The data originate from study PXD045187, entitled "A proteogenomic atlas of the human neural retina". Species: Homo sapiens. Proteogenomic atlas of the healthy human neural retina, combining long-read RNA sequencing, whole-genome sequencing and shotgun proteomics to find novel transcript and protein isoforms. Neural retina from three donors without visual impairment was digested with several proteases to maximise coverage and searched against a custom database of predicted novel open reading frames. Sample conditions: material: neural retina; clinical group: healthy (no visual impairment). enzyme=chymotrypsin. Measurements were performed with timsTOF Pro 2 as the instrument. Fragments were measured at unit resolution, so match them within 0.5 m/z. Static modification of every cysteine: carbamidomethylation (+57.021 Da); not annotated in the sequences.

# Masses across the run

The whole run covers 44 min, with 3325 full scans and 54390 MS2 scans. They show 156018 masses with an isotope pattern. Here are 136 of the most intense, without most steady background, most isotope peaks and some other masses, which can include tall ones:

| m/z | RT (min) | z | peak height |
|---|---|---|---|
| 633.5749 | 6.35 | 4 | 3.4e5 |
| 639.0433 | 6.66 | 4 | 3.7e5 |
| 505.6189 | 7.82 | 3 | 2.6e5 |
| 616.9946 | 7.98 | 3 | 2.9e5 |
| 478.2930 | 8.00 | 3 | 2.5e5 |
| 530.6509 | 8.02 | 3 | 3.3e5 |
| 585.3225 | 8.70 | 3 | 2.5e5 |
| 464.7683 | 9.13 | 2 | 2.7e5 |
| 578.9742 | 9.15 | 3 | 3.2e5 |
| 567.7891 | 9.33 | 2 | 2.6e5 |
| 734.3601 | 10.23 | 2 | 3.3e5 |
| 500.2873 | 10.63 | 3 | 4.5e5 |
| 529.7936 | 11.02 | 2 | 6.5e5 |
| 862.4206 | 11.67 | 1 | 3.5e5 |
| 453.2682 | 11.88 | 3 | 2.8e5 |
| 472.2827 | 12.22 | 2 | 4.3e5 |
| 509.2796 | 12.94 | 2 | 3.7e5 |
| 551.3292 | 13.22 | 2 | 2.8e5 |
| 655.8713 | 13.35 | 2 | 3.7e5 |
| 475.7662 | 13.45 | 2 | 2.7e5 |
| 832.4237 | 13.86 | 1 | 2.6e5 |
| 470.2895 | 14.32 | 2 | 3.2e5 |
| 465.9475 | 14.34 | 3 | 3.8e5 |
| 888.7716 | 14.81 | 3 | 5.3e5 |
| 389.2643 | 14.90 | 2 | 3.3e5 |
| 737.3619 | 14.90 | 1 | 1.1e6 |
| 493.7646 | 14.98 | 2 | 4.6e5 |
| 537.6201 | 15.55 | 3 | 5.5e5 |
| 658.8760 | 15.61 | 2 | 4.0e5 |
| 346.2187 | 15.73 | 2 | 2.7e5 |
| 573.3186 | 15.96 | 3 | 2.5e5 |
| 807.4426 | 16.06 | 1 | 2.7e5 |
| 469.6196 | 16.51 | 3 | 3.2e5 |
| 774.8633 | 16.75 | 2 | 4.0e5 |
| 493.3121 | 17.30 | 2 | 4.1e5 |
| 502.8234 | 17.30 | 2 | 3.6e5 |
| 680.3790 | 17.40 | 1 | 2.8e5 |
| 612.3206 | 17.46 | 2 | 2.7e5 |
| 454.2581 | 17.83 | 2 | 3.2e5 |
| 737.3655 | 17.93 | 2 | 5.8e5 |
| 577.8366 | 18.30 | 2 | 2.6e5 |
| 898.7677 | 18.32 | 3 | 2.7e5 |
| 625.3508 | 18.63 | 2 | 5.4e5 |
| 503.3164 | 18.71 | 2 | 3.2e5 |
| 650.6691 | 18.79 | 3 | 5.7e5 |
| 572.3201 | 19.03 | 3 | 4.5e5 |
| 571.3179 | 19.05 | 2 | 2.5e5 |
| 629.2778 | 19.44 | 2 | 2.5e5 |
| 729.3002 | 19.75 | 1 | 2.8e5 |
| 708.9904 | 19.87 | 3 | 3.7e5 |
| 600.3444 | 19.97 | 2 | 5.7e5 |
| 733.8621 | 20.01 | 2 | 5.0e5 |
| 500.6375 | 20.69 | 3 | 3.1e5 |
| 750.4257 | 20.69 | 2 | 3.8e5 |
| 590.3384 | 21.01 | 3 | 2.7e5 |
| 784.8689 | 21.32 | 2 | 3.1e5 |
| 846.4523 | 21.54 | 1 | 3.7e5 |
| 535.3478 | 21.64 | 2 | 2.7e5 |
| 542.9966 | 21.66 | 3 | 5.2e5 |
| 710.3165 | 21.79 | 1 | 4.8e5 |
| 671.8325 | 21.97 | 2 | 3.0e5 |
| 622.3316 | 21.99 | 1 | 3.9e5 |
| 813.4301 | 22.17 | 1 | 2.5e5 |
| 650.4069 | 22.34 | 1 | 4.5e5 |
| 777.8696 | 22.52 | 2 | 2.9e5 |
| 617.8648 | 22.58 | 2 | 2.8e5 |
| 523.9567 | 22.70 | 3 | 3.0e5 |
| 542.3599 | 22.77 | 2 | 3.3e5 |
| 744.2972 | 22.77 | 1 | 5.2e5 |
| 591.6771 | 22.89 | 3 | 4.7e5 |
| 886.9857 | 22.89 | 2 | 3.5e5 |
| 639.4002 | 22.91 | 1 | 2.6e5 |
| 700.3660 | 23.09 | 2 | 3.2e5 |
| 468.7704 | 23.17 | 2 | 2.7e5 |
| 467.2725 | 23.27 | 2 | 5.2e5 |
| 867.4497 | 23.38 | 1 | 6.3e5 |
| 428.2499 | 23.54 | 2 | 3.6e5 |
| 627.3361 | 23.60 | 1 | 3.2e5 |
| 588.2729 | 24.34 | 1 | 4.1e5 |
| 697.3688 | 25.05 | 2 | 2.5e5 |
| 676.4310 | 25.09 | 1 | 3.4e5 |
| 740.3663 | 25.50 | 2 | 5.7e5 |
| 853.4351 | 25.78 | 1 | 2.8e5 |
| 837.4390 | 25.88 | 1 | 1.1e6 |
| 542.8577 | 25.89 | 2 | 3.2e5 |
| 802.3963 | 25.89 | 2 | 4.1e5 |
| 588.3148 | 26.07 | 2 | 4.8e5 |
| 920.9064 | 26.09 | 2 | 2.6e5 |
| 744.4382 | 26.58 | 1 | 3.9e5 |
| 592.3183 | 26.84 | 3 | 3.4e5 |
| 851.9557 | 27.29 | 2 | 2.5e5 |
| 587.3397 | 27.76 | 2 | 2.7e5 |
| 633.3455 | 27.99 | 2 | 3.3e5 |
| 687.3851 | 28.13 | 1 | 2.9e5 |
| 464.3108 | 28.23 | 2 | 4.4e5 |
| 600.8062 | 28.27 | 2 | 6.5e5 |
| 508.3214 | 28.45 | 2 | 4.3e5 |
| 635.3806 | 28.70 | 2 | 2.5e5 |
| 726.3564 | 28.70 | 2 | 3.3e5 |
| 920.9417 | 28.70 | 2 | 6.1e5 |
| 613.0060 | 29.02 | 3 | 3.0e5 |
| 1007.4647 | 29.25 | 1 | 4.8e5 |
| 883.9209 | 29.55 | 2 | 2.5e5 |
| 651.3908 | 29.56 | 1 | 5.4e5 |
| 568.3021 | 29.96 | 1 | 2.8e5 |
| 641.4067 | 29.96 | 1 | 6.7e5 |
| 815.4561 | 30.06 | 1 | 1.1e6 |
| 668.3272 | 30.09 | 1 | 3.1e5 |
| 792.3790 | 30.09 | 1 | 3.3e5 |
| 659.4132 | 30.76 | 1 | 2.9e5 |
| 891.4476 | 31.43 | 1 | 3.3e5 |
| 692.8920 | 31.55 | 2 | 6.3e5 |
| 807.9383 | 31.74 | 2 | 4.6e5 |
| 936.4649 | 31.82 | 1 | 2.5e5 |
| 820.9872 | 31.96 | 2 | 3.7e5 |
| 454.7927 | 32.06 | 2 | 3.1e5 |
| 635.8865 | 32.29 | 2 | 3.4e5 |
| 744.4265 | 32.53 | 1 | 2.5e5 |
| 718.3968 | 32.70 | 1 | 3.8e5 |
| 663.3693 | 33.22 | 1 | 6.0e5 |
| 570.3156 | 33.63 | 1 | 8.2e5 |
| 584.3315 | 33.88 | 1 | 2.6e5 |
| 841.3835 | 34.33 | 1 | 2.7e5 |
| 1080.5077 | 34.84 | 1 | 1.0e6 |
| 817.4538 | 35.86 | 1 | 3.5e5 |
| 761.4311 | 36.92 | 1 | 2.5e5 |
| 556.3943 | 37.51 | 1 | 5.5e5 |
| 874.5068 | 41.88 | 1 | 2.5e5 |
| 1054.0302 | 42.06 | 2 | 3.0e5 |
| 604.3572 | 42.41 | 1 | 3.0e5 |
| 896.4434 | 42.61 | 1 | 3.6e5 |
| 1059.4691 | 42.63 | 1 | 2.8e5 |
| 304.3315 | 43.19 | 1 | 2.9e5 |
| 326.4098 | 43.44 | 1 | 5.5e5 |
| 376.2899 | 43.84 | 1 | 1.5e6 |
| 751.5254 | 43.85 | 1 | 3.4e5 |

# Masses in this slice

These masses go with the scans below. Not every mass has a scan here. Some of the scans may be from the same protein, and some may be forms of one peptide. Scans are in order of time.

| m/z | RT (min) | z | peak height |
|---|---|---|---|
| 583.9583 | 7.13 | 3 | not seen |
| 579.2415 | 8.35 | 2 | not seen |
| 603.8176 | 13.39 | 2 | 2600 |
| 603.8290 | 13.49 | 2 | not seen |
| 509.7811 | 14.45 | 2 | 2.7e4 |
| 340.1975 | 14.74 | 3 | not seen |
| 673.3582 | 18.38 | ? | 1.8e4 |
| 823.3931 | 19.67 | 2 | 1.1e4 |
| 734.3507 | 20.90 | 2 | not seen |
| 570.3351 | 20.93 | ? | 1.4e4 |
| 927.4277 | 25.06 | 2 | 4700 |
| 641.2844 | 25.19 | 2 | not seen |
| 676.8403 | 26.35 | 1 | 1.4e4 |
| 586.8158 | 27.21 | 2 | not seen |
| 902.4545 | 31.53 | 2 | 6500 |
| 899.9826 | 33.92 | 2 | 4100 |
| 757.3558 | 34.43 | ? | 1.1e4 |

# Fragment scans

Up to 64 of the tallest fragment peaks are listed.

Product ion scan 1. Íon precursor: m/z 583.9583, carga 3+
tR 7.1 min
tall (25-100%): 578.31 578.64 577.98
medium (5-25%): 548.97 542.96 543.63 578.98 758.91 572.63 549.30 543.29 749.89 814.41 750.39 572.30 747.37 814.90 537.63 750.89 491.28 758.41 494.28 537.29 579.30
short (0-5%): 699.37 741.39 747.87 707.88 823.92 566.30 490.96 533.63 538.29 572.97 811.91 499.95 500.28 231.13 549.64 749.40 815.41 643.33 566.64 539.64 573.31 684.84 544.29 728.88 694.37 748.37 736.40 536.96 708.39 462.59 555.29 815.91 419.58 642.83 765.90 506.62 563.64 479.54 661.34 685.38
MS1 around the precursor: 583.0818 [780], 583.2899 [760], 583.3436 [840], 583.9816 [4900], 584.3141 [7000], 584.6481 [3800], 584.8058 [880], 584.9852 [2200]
Best hit: QKQERESAKSELTES (0.80)
Protein: A-kinase anchor protein 12 (AKAP12, Q02952), if the peptide is right
Peak labels: 578.31 y5 | 747.37 y13^2 | 543.63 b9^2 | 549.30 b14^3

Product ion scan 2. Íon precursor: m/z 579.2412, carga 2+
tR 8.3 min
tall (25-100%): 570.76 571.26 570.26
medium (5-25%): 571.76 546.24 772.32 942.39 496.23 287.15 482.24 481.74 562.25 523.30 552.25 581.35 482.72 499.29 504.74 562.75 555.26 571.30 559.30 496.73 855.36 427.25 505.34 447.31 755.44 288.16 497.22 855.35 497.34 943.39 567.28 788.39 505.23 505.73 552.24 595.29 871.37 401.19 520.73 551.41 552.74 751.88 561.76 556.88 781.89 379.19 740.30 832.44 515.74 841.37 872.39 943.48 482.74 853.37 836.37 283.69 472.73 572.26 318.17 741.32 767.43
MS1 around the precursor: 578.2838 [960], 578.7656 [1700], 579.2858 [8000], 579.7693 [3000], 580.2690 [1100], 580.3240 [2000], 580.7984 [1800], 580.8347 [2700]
Best hit: QSTTGHCVHM (0.99)
Protein: Heterogeneous nuclear ribonucleoprotein H (HNRNPH1, P31943) (or a close relative)
Peak labels: 287.15 y2 +HM | 546.24 y4 +CV | 740.30 y6 +GH | 841.37 y7 +T | 942.39 y8 +T | 772.32 b7 | 871.37 b8 +V | 504.74 b9^2 +H | 401.19 b4-NH3 | 595.29 b6-NH3 | 755.44 b7-NH3 | 853.37 b8-H2O | 570.26 precursor-H2O^2 | 943.39 y8 iso1

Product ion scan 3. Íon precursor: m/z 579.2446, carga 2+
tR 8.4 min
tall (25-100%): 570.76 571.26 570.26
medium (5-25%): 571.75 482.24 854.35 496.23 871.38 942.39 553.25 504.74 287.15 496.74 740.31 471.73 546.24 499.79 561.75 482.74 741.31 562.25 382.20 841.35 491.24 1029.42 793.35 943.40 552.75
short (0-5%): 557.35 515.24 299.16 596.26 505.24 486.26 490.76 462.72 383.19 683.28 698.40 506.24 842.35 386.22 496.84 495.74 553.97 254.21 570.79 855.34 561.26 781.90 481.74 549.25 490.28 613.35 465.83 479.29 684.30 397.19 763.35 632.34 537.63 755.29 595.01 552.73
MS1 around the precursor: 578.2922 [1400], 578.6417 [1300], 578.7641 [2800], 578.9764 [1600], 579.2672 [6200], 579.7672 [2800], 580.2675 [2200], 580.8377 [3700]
Same precursor as scan 2 and at about the same time. Shared peaks include that scan's b8, b9^2, y2, y4, y6, y7 and y8.
Best hit: QSTTGHCVHM (0.99)
Protein: Heterogeneous nuclear ribonucleoprotein H (HNRNPH1, P31943) (or a close relative)
Peak labels: 287.15 y2 +HM | 386.22 y3 +V | 546.24 y4 +C | 683.28 y5 +H | 740.31 y6 +G | 841.35 y7 +T | 942.39 y8 +T | 471.73 y8^2 | 1029.42 y9 +S | 515.24 y9^2 | 871.38 b8 | 504.74 b9^2 +H | 299.16 b3-H2O | 755.29 b7-NH3 | 854.35 b8-NH3 | 570.26 precursor-H2O^2 | 842.35 y7 iso1 | 855.34 b8-NH3 iso1 | 943.40 y8 iso1

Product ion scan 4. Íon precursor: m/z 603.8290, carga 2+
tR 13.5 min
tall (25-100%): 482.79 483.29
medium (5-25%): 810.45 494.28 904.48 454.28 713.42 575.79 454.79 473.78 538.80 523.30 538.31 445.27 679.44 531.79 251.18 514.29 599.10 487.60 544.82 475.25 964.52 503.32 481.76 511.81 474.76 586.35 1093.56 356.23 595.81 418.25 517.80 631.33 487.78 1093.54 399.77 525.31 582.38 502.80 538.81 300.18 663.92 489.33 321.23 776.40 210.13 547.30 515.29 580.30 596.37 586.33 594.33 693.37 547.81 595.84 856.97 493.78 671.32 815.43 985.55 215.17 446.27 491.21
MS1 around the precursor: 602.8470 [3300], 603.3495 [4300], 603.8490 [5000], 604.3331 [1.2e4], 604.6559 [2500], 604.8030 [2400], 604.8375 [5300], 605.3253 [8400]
Best hit: LEGPPHSGKTAL (0.99)
Protein: Vesicle-fusing ATPase (NSF, P46459)
Peak labels: 489.33 y5 | 713.42 y7 +HS | 810.45 y8 +P | 454.28 y9^2 +P | 964.52 y10 +G | 482.79 y10^2 | 1093.56 y11 +E | 547.30 y11^2 | 300.18 b3 +LEG | 494.28 b5 +PP | 631.33 b6 +H | 493.78 b10-H2O^2 | 215.17 a2

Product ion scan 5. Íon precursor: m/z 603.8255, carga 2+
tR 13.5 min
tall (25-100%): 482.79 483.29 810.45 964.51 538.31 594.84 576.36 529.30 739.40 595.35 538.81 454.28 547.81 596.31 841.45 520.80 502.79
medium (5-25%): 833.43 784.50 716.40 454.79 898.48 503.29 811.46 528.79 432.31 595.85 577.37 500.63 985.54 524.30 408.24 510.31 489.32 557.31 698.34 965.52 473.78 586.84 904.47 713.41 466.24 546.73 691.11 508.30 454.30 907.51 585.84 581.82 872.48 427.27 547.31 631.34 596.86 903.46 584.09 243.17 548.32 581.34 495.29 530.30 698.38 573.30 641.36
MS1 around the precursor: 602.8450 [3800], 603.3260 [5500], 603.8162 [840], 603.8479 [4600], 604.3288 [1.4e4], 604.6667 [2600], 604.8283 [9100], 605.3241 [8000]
The same precursor as scan 4 and at about the same time. Recurring here: that scan's b6, y5, y7, y8, y9^2, y10, y10^2 and y11^2.
Best hit: LEGPPHSGKTAL (0.99)
Protein: Vesicle-fusing ATPase (NSF, P46459)
Peak labels: 432.31 y4 | 489.32 y5 +G | 576.36 y6 +S | 713.41 y7 +H | 810.45 y8 +P | 907.51 y9 +P | 454.28 y9^2 | 964.51 y10 +G | 482.79 y10^2 | 547.31 y11^2 +E | 243.17 b2 +LE | 631.34 b6 | 903.46 b9 +SGK | 466.24 a5 | 538.31 b11^2 or y11-H2O^2 | 594.84 precursor-H2O^2 | 577.37 y6 iso1 | 811.46 y8 iso1 | 965.52 y10 iso1

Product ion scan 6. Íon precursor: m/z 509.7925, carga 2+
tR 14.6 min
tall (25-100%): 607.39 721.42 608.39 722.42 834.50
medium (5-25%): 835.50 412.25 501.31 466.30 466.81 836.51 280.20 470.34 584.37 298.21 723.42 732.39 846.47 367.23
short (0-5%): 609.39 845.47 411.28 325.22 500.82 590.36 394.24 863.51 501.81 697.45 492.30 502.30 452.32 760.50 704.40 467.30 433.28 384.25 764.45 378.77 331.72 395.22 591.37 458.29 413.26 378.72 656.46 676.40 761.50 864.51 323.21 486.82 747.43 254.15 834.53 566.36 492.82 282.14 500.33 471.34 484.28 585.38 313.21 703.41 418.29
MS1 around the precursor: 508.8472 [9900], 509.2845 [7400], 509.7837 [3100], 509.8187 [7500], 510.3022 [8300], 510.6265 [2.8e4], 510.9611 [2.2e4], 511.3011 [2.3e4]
Best hit: SPLNPVRVH (0.99)
Protein: Heterogeneous nuclear ribonucleoprotein H (HNRNPH1, P31943) (or a close relative)
Peak labels: 411.28 y3 +RVH | 607.39 y5 +PV | 721.42 y6 +N | 834.50 y7 +L | 466.30 y8^2 +P | 298.21 b3 +SPL | 412.25 b4 +N | 764.45 b7 +PVR | 863.51 b8 +V | 704.40 y6-NH3 | 280.20 b3-H2O | 845.47 b8-H2O | 846.47 b8-NH3 | 384.25 a4 | 500.82 precursor-H2O^2 | 413.26 b4 iso1 | 722.42 y6 iso1 | 864.51 b8 iso1

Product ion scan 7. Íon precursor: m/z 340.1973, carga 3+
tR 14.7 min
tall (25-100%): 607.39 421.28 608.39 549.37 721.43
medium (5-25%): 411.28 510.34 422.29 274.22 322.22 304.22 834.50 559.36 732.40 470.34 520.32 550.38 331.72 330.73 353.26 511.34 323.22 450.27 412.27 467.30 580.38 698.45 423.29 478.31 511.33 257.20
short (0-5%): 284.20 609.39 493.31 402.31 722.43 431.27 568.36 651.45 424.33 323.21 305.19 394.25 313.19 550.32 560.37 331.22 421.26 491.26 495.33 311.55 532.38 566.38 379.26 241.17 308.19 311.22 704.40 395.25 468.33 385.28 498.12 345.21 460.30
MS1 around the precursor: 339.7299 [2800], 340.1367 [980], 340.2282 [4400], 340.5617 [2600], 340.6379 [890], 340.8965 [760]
Same neutral mass as scan 6, at another charge and at about the same time. The peaks in common include that scan's y3, y5, y6 and y7.
Best hit: SPLNPVRVH (0.99)
Protein: Heterogeneous nuclear ribonucleoprotein H (HNRNPH1, P31943) (or a close relative)
Peak labels: 411.28 y3 +RVH | 510.34 y4 +V | 607.39 y5 +P | 304.22 y5^2 | 721.43 y6 +N | 834.50 y7 +L | 511.33 y4 iso1 | 722.43 y6 iso1

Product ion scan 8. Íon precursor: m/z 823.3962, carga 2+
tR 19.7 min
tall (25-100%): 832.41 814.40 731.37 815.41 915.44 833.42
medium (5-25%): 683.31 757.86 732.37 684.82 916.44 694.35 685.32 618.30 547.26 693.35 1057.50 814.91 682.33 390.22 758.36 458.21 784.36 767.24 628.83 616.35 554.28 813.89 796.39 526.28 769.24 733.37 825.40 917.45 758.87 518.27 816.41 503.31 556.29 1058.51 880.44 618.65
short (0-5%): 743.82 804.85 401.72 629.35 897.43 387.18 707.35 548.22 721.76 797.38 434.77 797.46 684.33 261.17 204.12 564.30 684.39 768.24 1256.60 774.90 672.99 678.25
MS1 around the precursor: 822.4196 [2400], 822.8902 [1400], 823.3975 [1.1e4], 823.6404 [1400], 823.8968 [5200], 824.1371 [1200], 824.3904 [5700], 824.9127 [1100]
Best hit: SESDKAITPQAQEEL (0.99)
Protein: A-kinase anchor protein 12 (AKAP12, Q02952)
Peak labels: 261.17 y2 +EL | 390.22 y3 +E | 518.27 y4 +Q | 915.44 y8 | 547.26 b5 | 618.30 b6 +A | 731.37 b7 +I | 832.41 b8 +T | 1057.50 b10 +PQ | 1256.60 b12 +AQ | 693.35 b13^2 +E | 757.86 b14^2 +E | 796.39 y7-H2O | 897.43 y8-H2O | 548.22 b5 iso1 | 732.37 b7 iso1 | 833.42 b8 iso1 | 916.44 y8 iso1 | 1058.51 b10 iso1

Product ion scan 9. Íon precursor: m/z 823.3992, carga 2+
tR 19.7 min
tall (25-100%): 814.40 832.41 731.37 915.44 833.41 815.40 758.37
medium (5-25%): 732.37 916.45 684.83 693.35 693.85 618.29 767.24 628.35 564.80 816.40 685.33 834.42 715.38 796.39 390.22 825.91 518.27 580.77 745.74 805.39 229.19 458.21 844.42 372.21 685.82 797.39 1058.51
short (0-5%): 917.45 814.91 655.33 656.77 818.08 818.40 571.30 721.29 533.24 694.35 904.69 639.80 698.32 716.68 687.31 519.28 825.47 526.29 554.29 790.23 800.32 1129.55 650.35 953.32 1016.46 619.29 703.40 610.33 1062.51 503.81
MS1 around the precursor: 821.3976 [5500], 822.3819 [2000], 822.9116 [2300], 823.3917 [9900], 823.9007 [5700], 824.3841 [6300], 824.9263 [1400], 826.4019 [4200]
The same precursor as scan 8 and at about the same time. Recurring here: scan 8's b6, b7, b8, b13^2, y3, y4 and y8.
Best hit: SESDKAITPQAQEEL (0.99)
Protein: A-kinase anchor protein 12 (AKAP12, Q02952)
Peak labels: 390.22 y3 +EEL | 518.27 y4 +Q | 915.44 y8 | 715.38 y13^2 | 618.29 b6 | 731.37 b7 +I | 832.41 b8 +T | 564.80 b11^2 +PQA | 693.35 b13^2 +QE | 372.21 y3-H2O | 571.30 y5-H2O | 796.39 y7-H2O | 703.40 a7 | 619.29 b6 iso1 | 732.37 b7 iso1 | 833.41 b8 iso1 | 916.45 y8 iso1

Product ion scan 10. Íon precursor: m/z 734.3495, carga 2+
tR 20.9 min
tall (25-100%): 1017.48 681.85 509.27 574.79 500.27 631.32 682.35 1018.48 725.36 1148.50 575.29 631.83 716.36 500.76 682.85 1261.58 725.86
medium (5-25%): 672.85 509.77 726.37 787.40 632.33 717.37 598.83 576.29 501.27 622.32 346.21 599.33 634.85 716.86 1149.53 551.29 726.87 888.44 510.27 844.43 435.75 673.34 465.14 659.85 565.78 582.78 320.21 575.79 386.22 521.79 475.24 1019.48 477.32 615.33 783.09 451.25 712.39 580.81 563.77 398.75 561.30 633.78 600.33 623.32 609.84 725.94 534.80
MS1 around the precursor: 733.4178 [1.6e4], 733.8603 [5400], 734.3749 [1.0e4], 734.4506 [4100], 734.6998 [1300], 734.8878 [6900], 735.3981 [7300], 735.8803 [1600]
Best hit: VRTEETATEMLTS (0.99)
Protein: A-kinase anchor protein 12 (AKAP12, Q02952)
Peak labels: 320.21 y3 +LTS | 451.25 y4 +M | 615.33 b5 | 716.36 b6 +T | 787.40 b7 +A | 888.44 b8 +T | 1017.48 b9 +E | 509.27 b9^2 | 1148.50 b10 +M | 574.79 b10^2 | 1261.58 b11 +L | 631.32 b11^2 | 681.85 b12^2 +T | 725.36 precursor-H2O^2 | 1018.48 b9 iso1 | 1149.53 b10 iso1

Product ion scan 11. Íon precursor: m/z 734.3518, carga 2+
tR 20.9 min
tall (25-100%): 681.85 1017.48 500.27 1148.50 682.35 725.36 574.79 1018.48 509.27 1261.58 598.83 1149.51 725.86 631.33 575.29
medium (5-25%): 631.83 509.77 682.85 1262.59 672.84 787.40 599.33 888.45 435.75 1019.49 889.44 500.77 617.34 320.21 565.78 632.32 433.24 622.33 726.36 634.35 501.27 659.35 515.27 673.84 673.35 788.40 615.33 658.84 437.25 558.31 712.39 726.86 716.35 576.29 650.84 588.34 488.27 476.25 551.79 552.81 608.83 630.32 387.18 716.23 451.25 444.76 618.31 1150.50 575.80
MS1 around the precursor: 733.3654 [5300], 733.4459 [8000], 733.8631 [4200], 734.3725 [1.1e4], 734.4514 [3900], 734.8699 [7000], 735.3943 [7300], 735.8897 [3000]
Same precursor as scan 10 and at about the same time. Shared peaks include scan 10's b9^2, b10, b10^2, b11, b11^2, b12^2, y3 and y4.
Best hit: VRTEETATEMLTS (0.99)
Protein: A-kinase anchor protein 12 (AKAP12, Q02952)
Peak labels: 320.21 y3 +LTS | 451.25 y4 +M | 615.33 b5 | 716.35 b6 +T | 787.40 b7 +A | 888.45 b8 +T | 444.76 b8^2 | 1017.48 b9 +E | 509.27 b9^2 | 1148.50 b10 +M | 574.79 b10^2 | 1261.58 b11 +L | 631.33 b11^2 | 681.85 b12^2 +T | 433.24 y4-H2O | 725.36 precursor-H2O^2 | 788.40 b7 iso1 | 1018.48 b9 iso1 | 1149.51 b10 iso1 | 1262.59 b11 iso1

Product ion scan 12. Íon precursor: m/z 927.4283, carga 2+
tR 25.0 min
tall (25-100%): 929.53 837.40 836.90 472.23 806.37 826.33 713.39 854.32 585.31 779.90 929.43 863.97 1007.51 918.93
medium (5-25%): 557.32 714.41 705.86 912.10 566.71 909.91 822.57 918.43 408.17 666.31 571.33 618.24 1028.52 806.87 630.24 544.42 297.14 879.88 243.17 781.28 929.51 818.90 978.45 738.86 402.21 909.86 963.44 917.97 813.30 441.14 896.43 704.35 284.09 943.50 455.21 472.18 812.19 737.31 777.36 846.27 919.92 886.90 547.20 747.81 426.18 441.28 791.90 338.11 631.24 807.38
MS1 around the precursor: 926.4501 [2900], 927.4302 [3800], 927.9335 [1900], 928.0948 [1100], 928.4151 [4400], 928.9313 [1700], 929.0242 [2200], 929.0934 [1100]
Best hit: LENDIKPAFGTNQEDY (0.99)
Protein: Vesicle-fusing ATPase (NSF, P46459)
Peak labels: 297.14 y2 +DY | 426.18 y3 +E | 826.33 y7 | 806.37 y14^2 | 243.17 b2 +LE | 472.23 b4 +ND | 585.31 b5 +I | 713.39 b6 +K | 1028.52 b9 +PAF | 836.90 b15^2 | 408.17 y3-H2O | 455.21 b4-NH3 | 557.32 a5 | 918.43 precursor-H2O^2

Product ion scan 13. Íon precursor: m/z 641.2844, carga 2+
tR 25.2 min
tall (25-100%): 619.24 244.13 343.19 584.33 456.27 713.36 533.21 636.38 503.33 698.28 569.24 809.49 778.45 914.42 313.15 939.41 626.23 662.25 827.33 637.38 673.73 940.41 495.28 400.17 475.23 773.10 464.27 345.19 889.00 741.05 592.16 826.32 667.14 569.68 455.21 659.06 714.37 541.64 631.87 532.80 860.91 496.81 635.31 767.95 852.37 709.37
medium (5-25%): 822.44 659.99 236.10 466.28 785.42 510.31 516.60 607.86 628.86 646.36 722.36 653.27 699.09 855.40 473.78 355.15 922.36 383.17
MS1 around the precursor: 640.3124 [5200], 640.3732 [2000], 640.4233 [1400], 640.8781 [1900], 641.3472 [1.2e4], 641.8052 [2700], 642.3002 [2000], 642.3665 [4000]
Best hit: DQVLQENSSDF (0.99)
Protein: Heterogeneous nuclear ribonucleoprotein H (HNRNPH1, P31943)
Peak labels: 455.21 y4 | 569.24 y5 +N | 698.28 y6 +E | 826.32 y7 +Q | 939.41 y8 +L | 244.13 b2 +DQ | 343.19 b3 +V | 456.27 b4 +L | 584.33 b5 +Q | 713.36 b6 +E | 827.33 b7 +N | 914.42 b8 +S | 922.36 y8-NH3 | 699.09 y6 iso1 | 714.37 b6 iso1

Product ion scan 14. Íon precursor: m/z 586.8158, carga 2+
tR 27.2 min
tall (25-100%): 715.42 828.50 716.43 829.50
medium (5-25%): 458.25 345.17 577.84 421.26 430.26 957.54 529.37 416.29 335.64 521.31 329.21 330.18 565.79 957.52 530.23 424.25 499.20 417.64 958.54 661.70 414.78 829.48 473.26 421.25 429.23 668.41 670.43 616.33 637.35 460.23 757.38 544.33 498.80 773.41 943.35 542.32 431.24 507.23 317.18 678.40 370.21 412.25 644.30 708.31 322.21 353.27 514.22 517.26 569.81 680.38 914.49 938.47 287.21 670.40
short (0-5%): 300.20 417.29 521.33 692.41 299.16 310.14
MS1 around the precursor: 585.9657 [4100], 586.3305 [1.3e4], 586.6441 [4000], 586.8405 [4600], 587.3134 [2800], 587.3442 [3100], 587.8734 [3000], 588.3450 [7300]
Best hit: SGAELEGLVRAA (0.99)
Protein: Vesicle-fusing ATPase (NSF, P46459)
Peak labels: 416.29 y4 | 529.37 y5 +L | 715.42 y7 +EG | 828.50 y8 +L | 957.54 y9 +E | 345.17 b4 | 458.25 b5 +L | 644.30 b7 +EG | 757.38 b8 +L | 299.16 y3-H2O | 300.20 y3-NH3 | 430.26 a5 | 616.33 a7 | 577.84 precursor-H2O^2 | 716.43 y7 iso1 | 829.48 y8 iso1 | 958.54 y9 iso1

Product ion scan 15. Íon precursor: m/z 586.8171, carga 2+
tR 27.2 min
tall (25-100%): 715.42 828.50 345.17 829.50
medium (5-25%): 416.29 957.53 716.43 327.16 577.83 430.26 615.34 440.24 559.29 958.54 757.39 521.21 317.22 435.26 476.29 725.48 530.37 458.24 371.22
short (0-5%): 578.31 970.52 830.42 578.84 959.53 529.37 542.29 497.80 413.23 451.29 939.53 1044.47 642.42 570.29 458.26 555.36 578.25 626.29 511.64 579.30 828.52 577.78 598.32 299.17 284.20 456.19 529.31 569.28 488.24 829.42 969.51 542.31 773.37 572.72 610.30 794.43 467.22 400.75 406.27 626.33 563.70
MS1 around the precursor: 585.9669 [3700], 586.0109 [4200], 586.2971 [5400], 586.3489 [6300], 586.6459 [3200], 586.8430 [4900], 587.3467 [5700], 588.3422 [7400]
The same precursor as scan 14 and at about the same time. Recurring here: that scan's b4, b5, b8, y4, y5, y7, y8 and y9.
Best hit: SGAELEGLVRAA (0.99)
Protein: Vesicle-fusing ATPase (NSF, P46459)
Peak labels: 416.29 y4 | 529.37 y5 +L | 715.42 y7 +EG | 828.50 y8 +L | 957.53 y9 +E | 345.17 b4 | 458.24 b5 +L | 757.39 b8 +EGL | 299.17 y3-H2O | 939.53 y9-H2O | 327.16 b4-H2O | 440.24 b5-H2O | 626.29 b7-H2O | 430.26 a5 | 559.29 a6 | 577.83 precursor-H2O^2 | 716.43 y7 iso1 | 958.54 y9 iso1

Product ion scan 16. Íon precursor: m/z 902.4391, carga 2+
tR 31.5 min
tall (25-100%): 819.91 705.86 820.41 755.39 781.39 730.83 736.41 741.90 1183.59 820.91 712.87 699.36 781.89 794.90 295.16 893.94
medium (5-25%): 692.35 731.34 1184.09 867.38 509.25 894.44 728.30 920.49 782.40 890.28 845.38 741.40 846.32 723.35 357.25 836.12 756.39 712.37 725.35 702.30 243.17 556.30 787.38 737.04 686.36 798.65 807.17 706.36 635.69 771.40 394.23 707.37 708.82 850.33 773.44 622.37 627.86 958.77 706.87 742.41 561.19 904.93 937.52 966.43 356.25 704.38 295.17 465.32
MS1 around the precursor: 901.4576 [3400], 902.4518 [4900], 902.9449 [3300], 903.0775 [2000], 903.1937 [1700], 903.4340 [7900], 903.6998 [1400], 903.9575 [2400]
Best hit: IEIGPDGRVTGEADVEF (0.99)
Protein: Heterogeneous nuclear ribonucleoprotein H (HNRNPH1, P31943) (or a close relative)
Peak labels: 295.16 y2 +EF | 394.23 y3 +V | 509.25 y4 +D | 867.38 y8 | 966.43 y9 +V | 781.39 y15^2 | 243.17 b2 +IE | 356.25 b3 +I | 937.52 b9 | 705.86 b14^2 | 755.39 b15^2 +V | 819.91 b16^2 +E | 920.49 b9-NH3

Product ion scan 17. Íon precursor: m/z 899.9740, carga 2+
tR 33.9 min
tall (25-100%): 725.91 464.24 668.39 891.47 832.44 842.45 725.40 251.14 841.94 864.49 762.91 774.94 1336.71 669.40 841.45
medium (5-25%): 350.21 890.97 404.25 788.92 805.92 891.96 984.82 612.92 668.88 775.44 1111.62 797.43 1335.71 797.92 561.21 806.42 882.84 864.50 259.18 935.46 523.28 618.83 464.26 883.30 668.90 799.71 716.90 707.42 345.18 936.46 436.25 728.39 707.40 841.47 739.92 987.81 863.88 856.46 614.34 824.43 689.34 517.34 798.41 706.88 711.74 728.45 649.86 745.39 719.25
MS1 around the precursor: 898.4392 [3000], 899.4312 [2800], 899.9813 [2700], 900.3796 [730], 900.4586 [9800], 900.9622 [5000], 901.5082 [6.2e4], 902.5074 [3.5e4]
Best hit: SYVNPQFVHPILQSAV (0.99)
Protein: Protein kinase C alpha type (PRKCA, P17252)
Peak labels: 404.25 y4 | 517.34 y5 +L | 864.49 y8 +HPI | 1335.71 y12 | 668.39 y12^2 | 725.40 y13^2 +N | 774.94 y14^2 +V | 856.46 y15^2 +Y | 251.14 b2 +SY | 350.21 b3 +V | 464.24 b4 +N | 561.21 b5 +P | 689.34 b6 +Q | 935.46 b8 +FV | 436.25 a4 | 890.97 precursor-H2O^2

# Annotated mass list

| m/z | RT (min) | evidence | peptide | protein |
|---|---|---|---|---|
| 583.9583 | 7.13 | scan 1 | QKQERESAKSELTES (uncertain) | AKAP12, if the peptide is right |
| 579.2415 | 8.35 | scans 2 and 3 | QSTTGHCVHM | HNRNPH1 (or a close relative) |
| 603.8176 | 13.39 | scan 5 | LEGPPHSGKTAL | NSF |
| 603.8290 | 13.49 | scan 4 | LEGPPHSGKTAL | NSF |
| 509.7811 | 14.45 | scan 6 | SPLNPVRVH | HNRNPH1 (or a close relative) |
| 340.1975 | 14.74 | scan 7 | SPLNPVRVH | HNRNPH1 (or a close relative) |
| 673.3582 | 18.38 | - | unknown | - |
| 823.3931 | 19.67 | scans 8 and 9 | SESDKAITPQAQEEL | AKAP12 |
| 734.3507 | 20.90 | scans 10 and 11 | VRTEETATEMLTS | AKAP12 |
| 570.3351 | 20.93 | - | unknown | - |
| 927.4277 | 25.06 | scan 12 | LENDIKPAFGTNQEDY | NSF |
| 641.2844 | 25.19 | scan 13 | DQVLQENSSDF | HNRNPH1 |
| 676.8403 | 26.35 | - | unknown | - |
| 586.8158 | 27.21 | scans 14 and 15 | SGAELEGLVRAA | NSF |
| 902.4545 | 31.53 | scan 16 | IEIGPDGRVTGEADVEF | HNRNPH1 (or a close relative) |
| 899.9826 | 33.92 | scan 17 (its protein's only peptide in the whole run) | SYVNPQFVHPILQSAV | PRKCA (rests on one peptide) |
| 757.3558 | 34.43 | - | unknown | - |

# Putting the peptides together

- Scans 2, 3, 6, 7, 13 and 16: 4 peptides of Heterogeneous nuclear ribonucleoprotein H (HNRNPH1, P31943). These scans cover residues 284-293, 310-335 and 434-444 of its 449 residues. 3 of the peptides could also come from a close relative.
- Scans 4, 5, 12, 14 and 15: 3 peptides of Vesicle-fusing ATPase (NSF, P46459). These scans cover residues 437-448, 484-499 and 541-552 of its 744 residues.
- Scans 8, 9, 10 and 11: 2 peptides of A-kinase anchor protein 12 (AKAP12, Q02952). These scans cover residues 1562-1574 and 1753-1767 of its 1782 residues. Scan 1 may belong here too.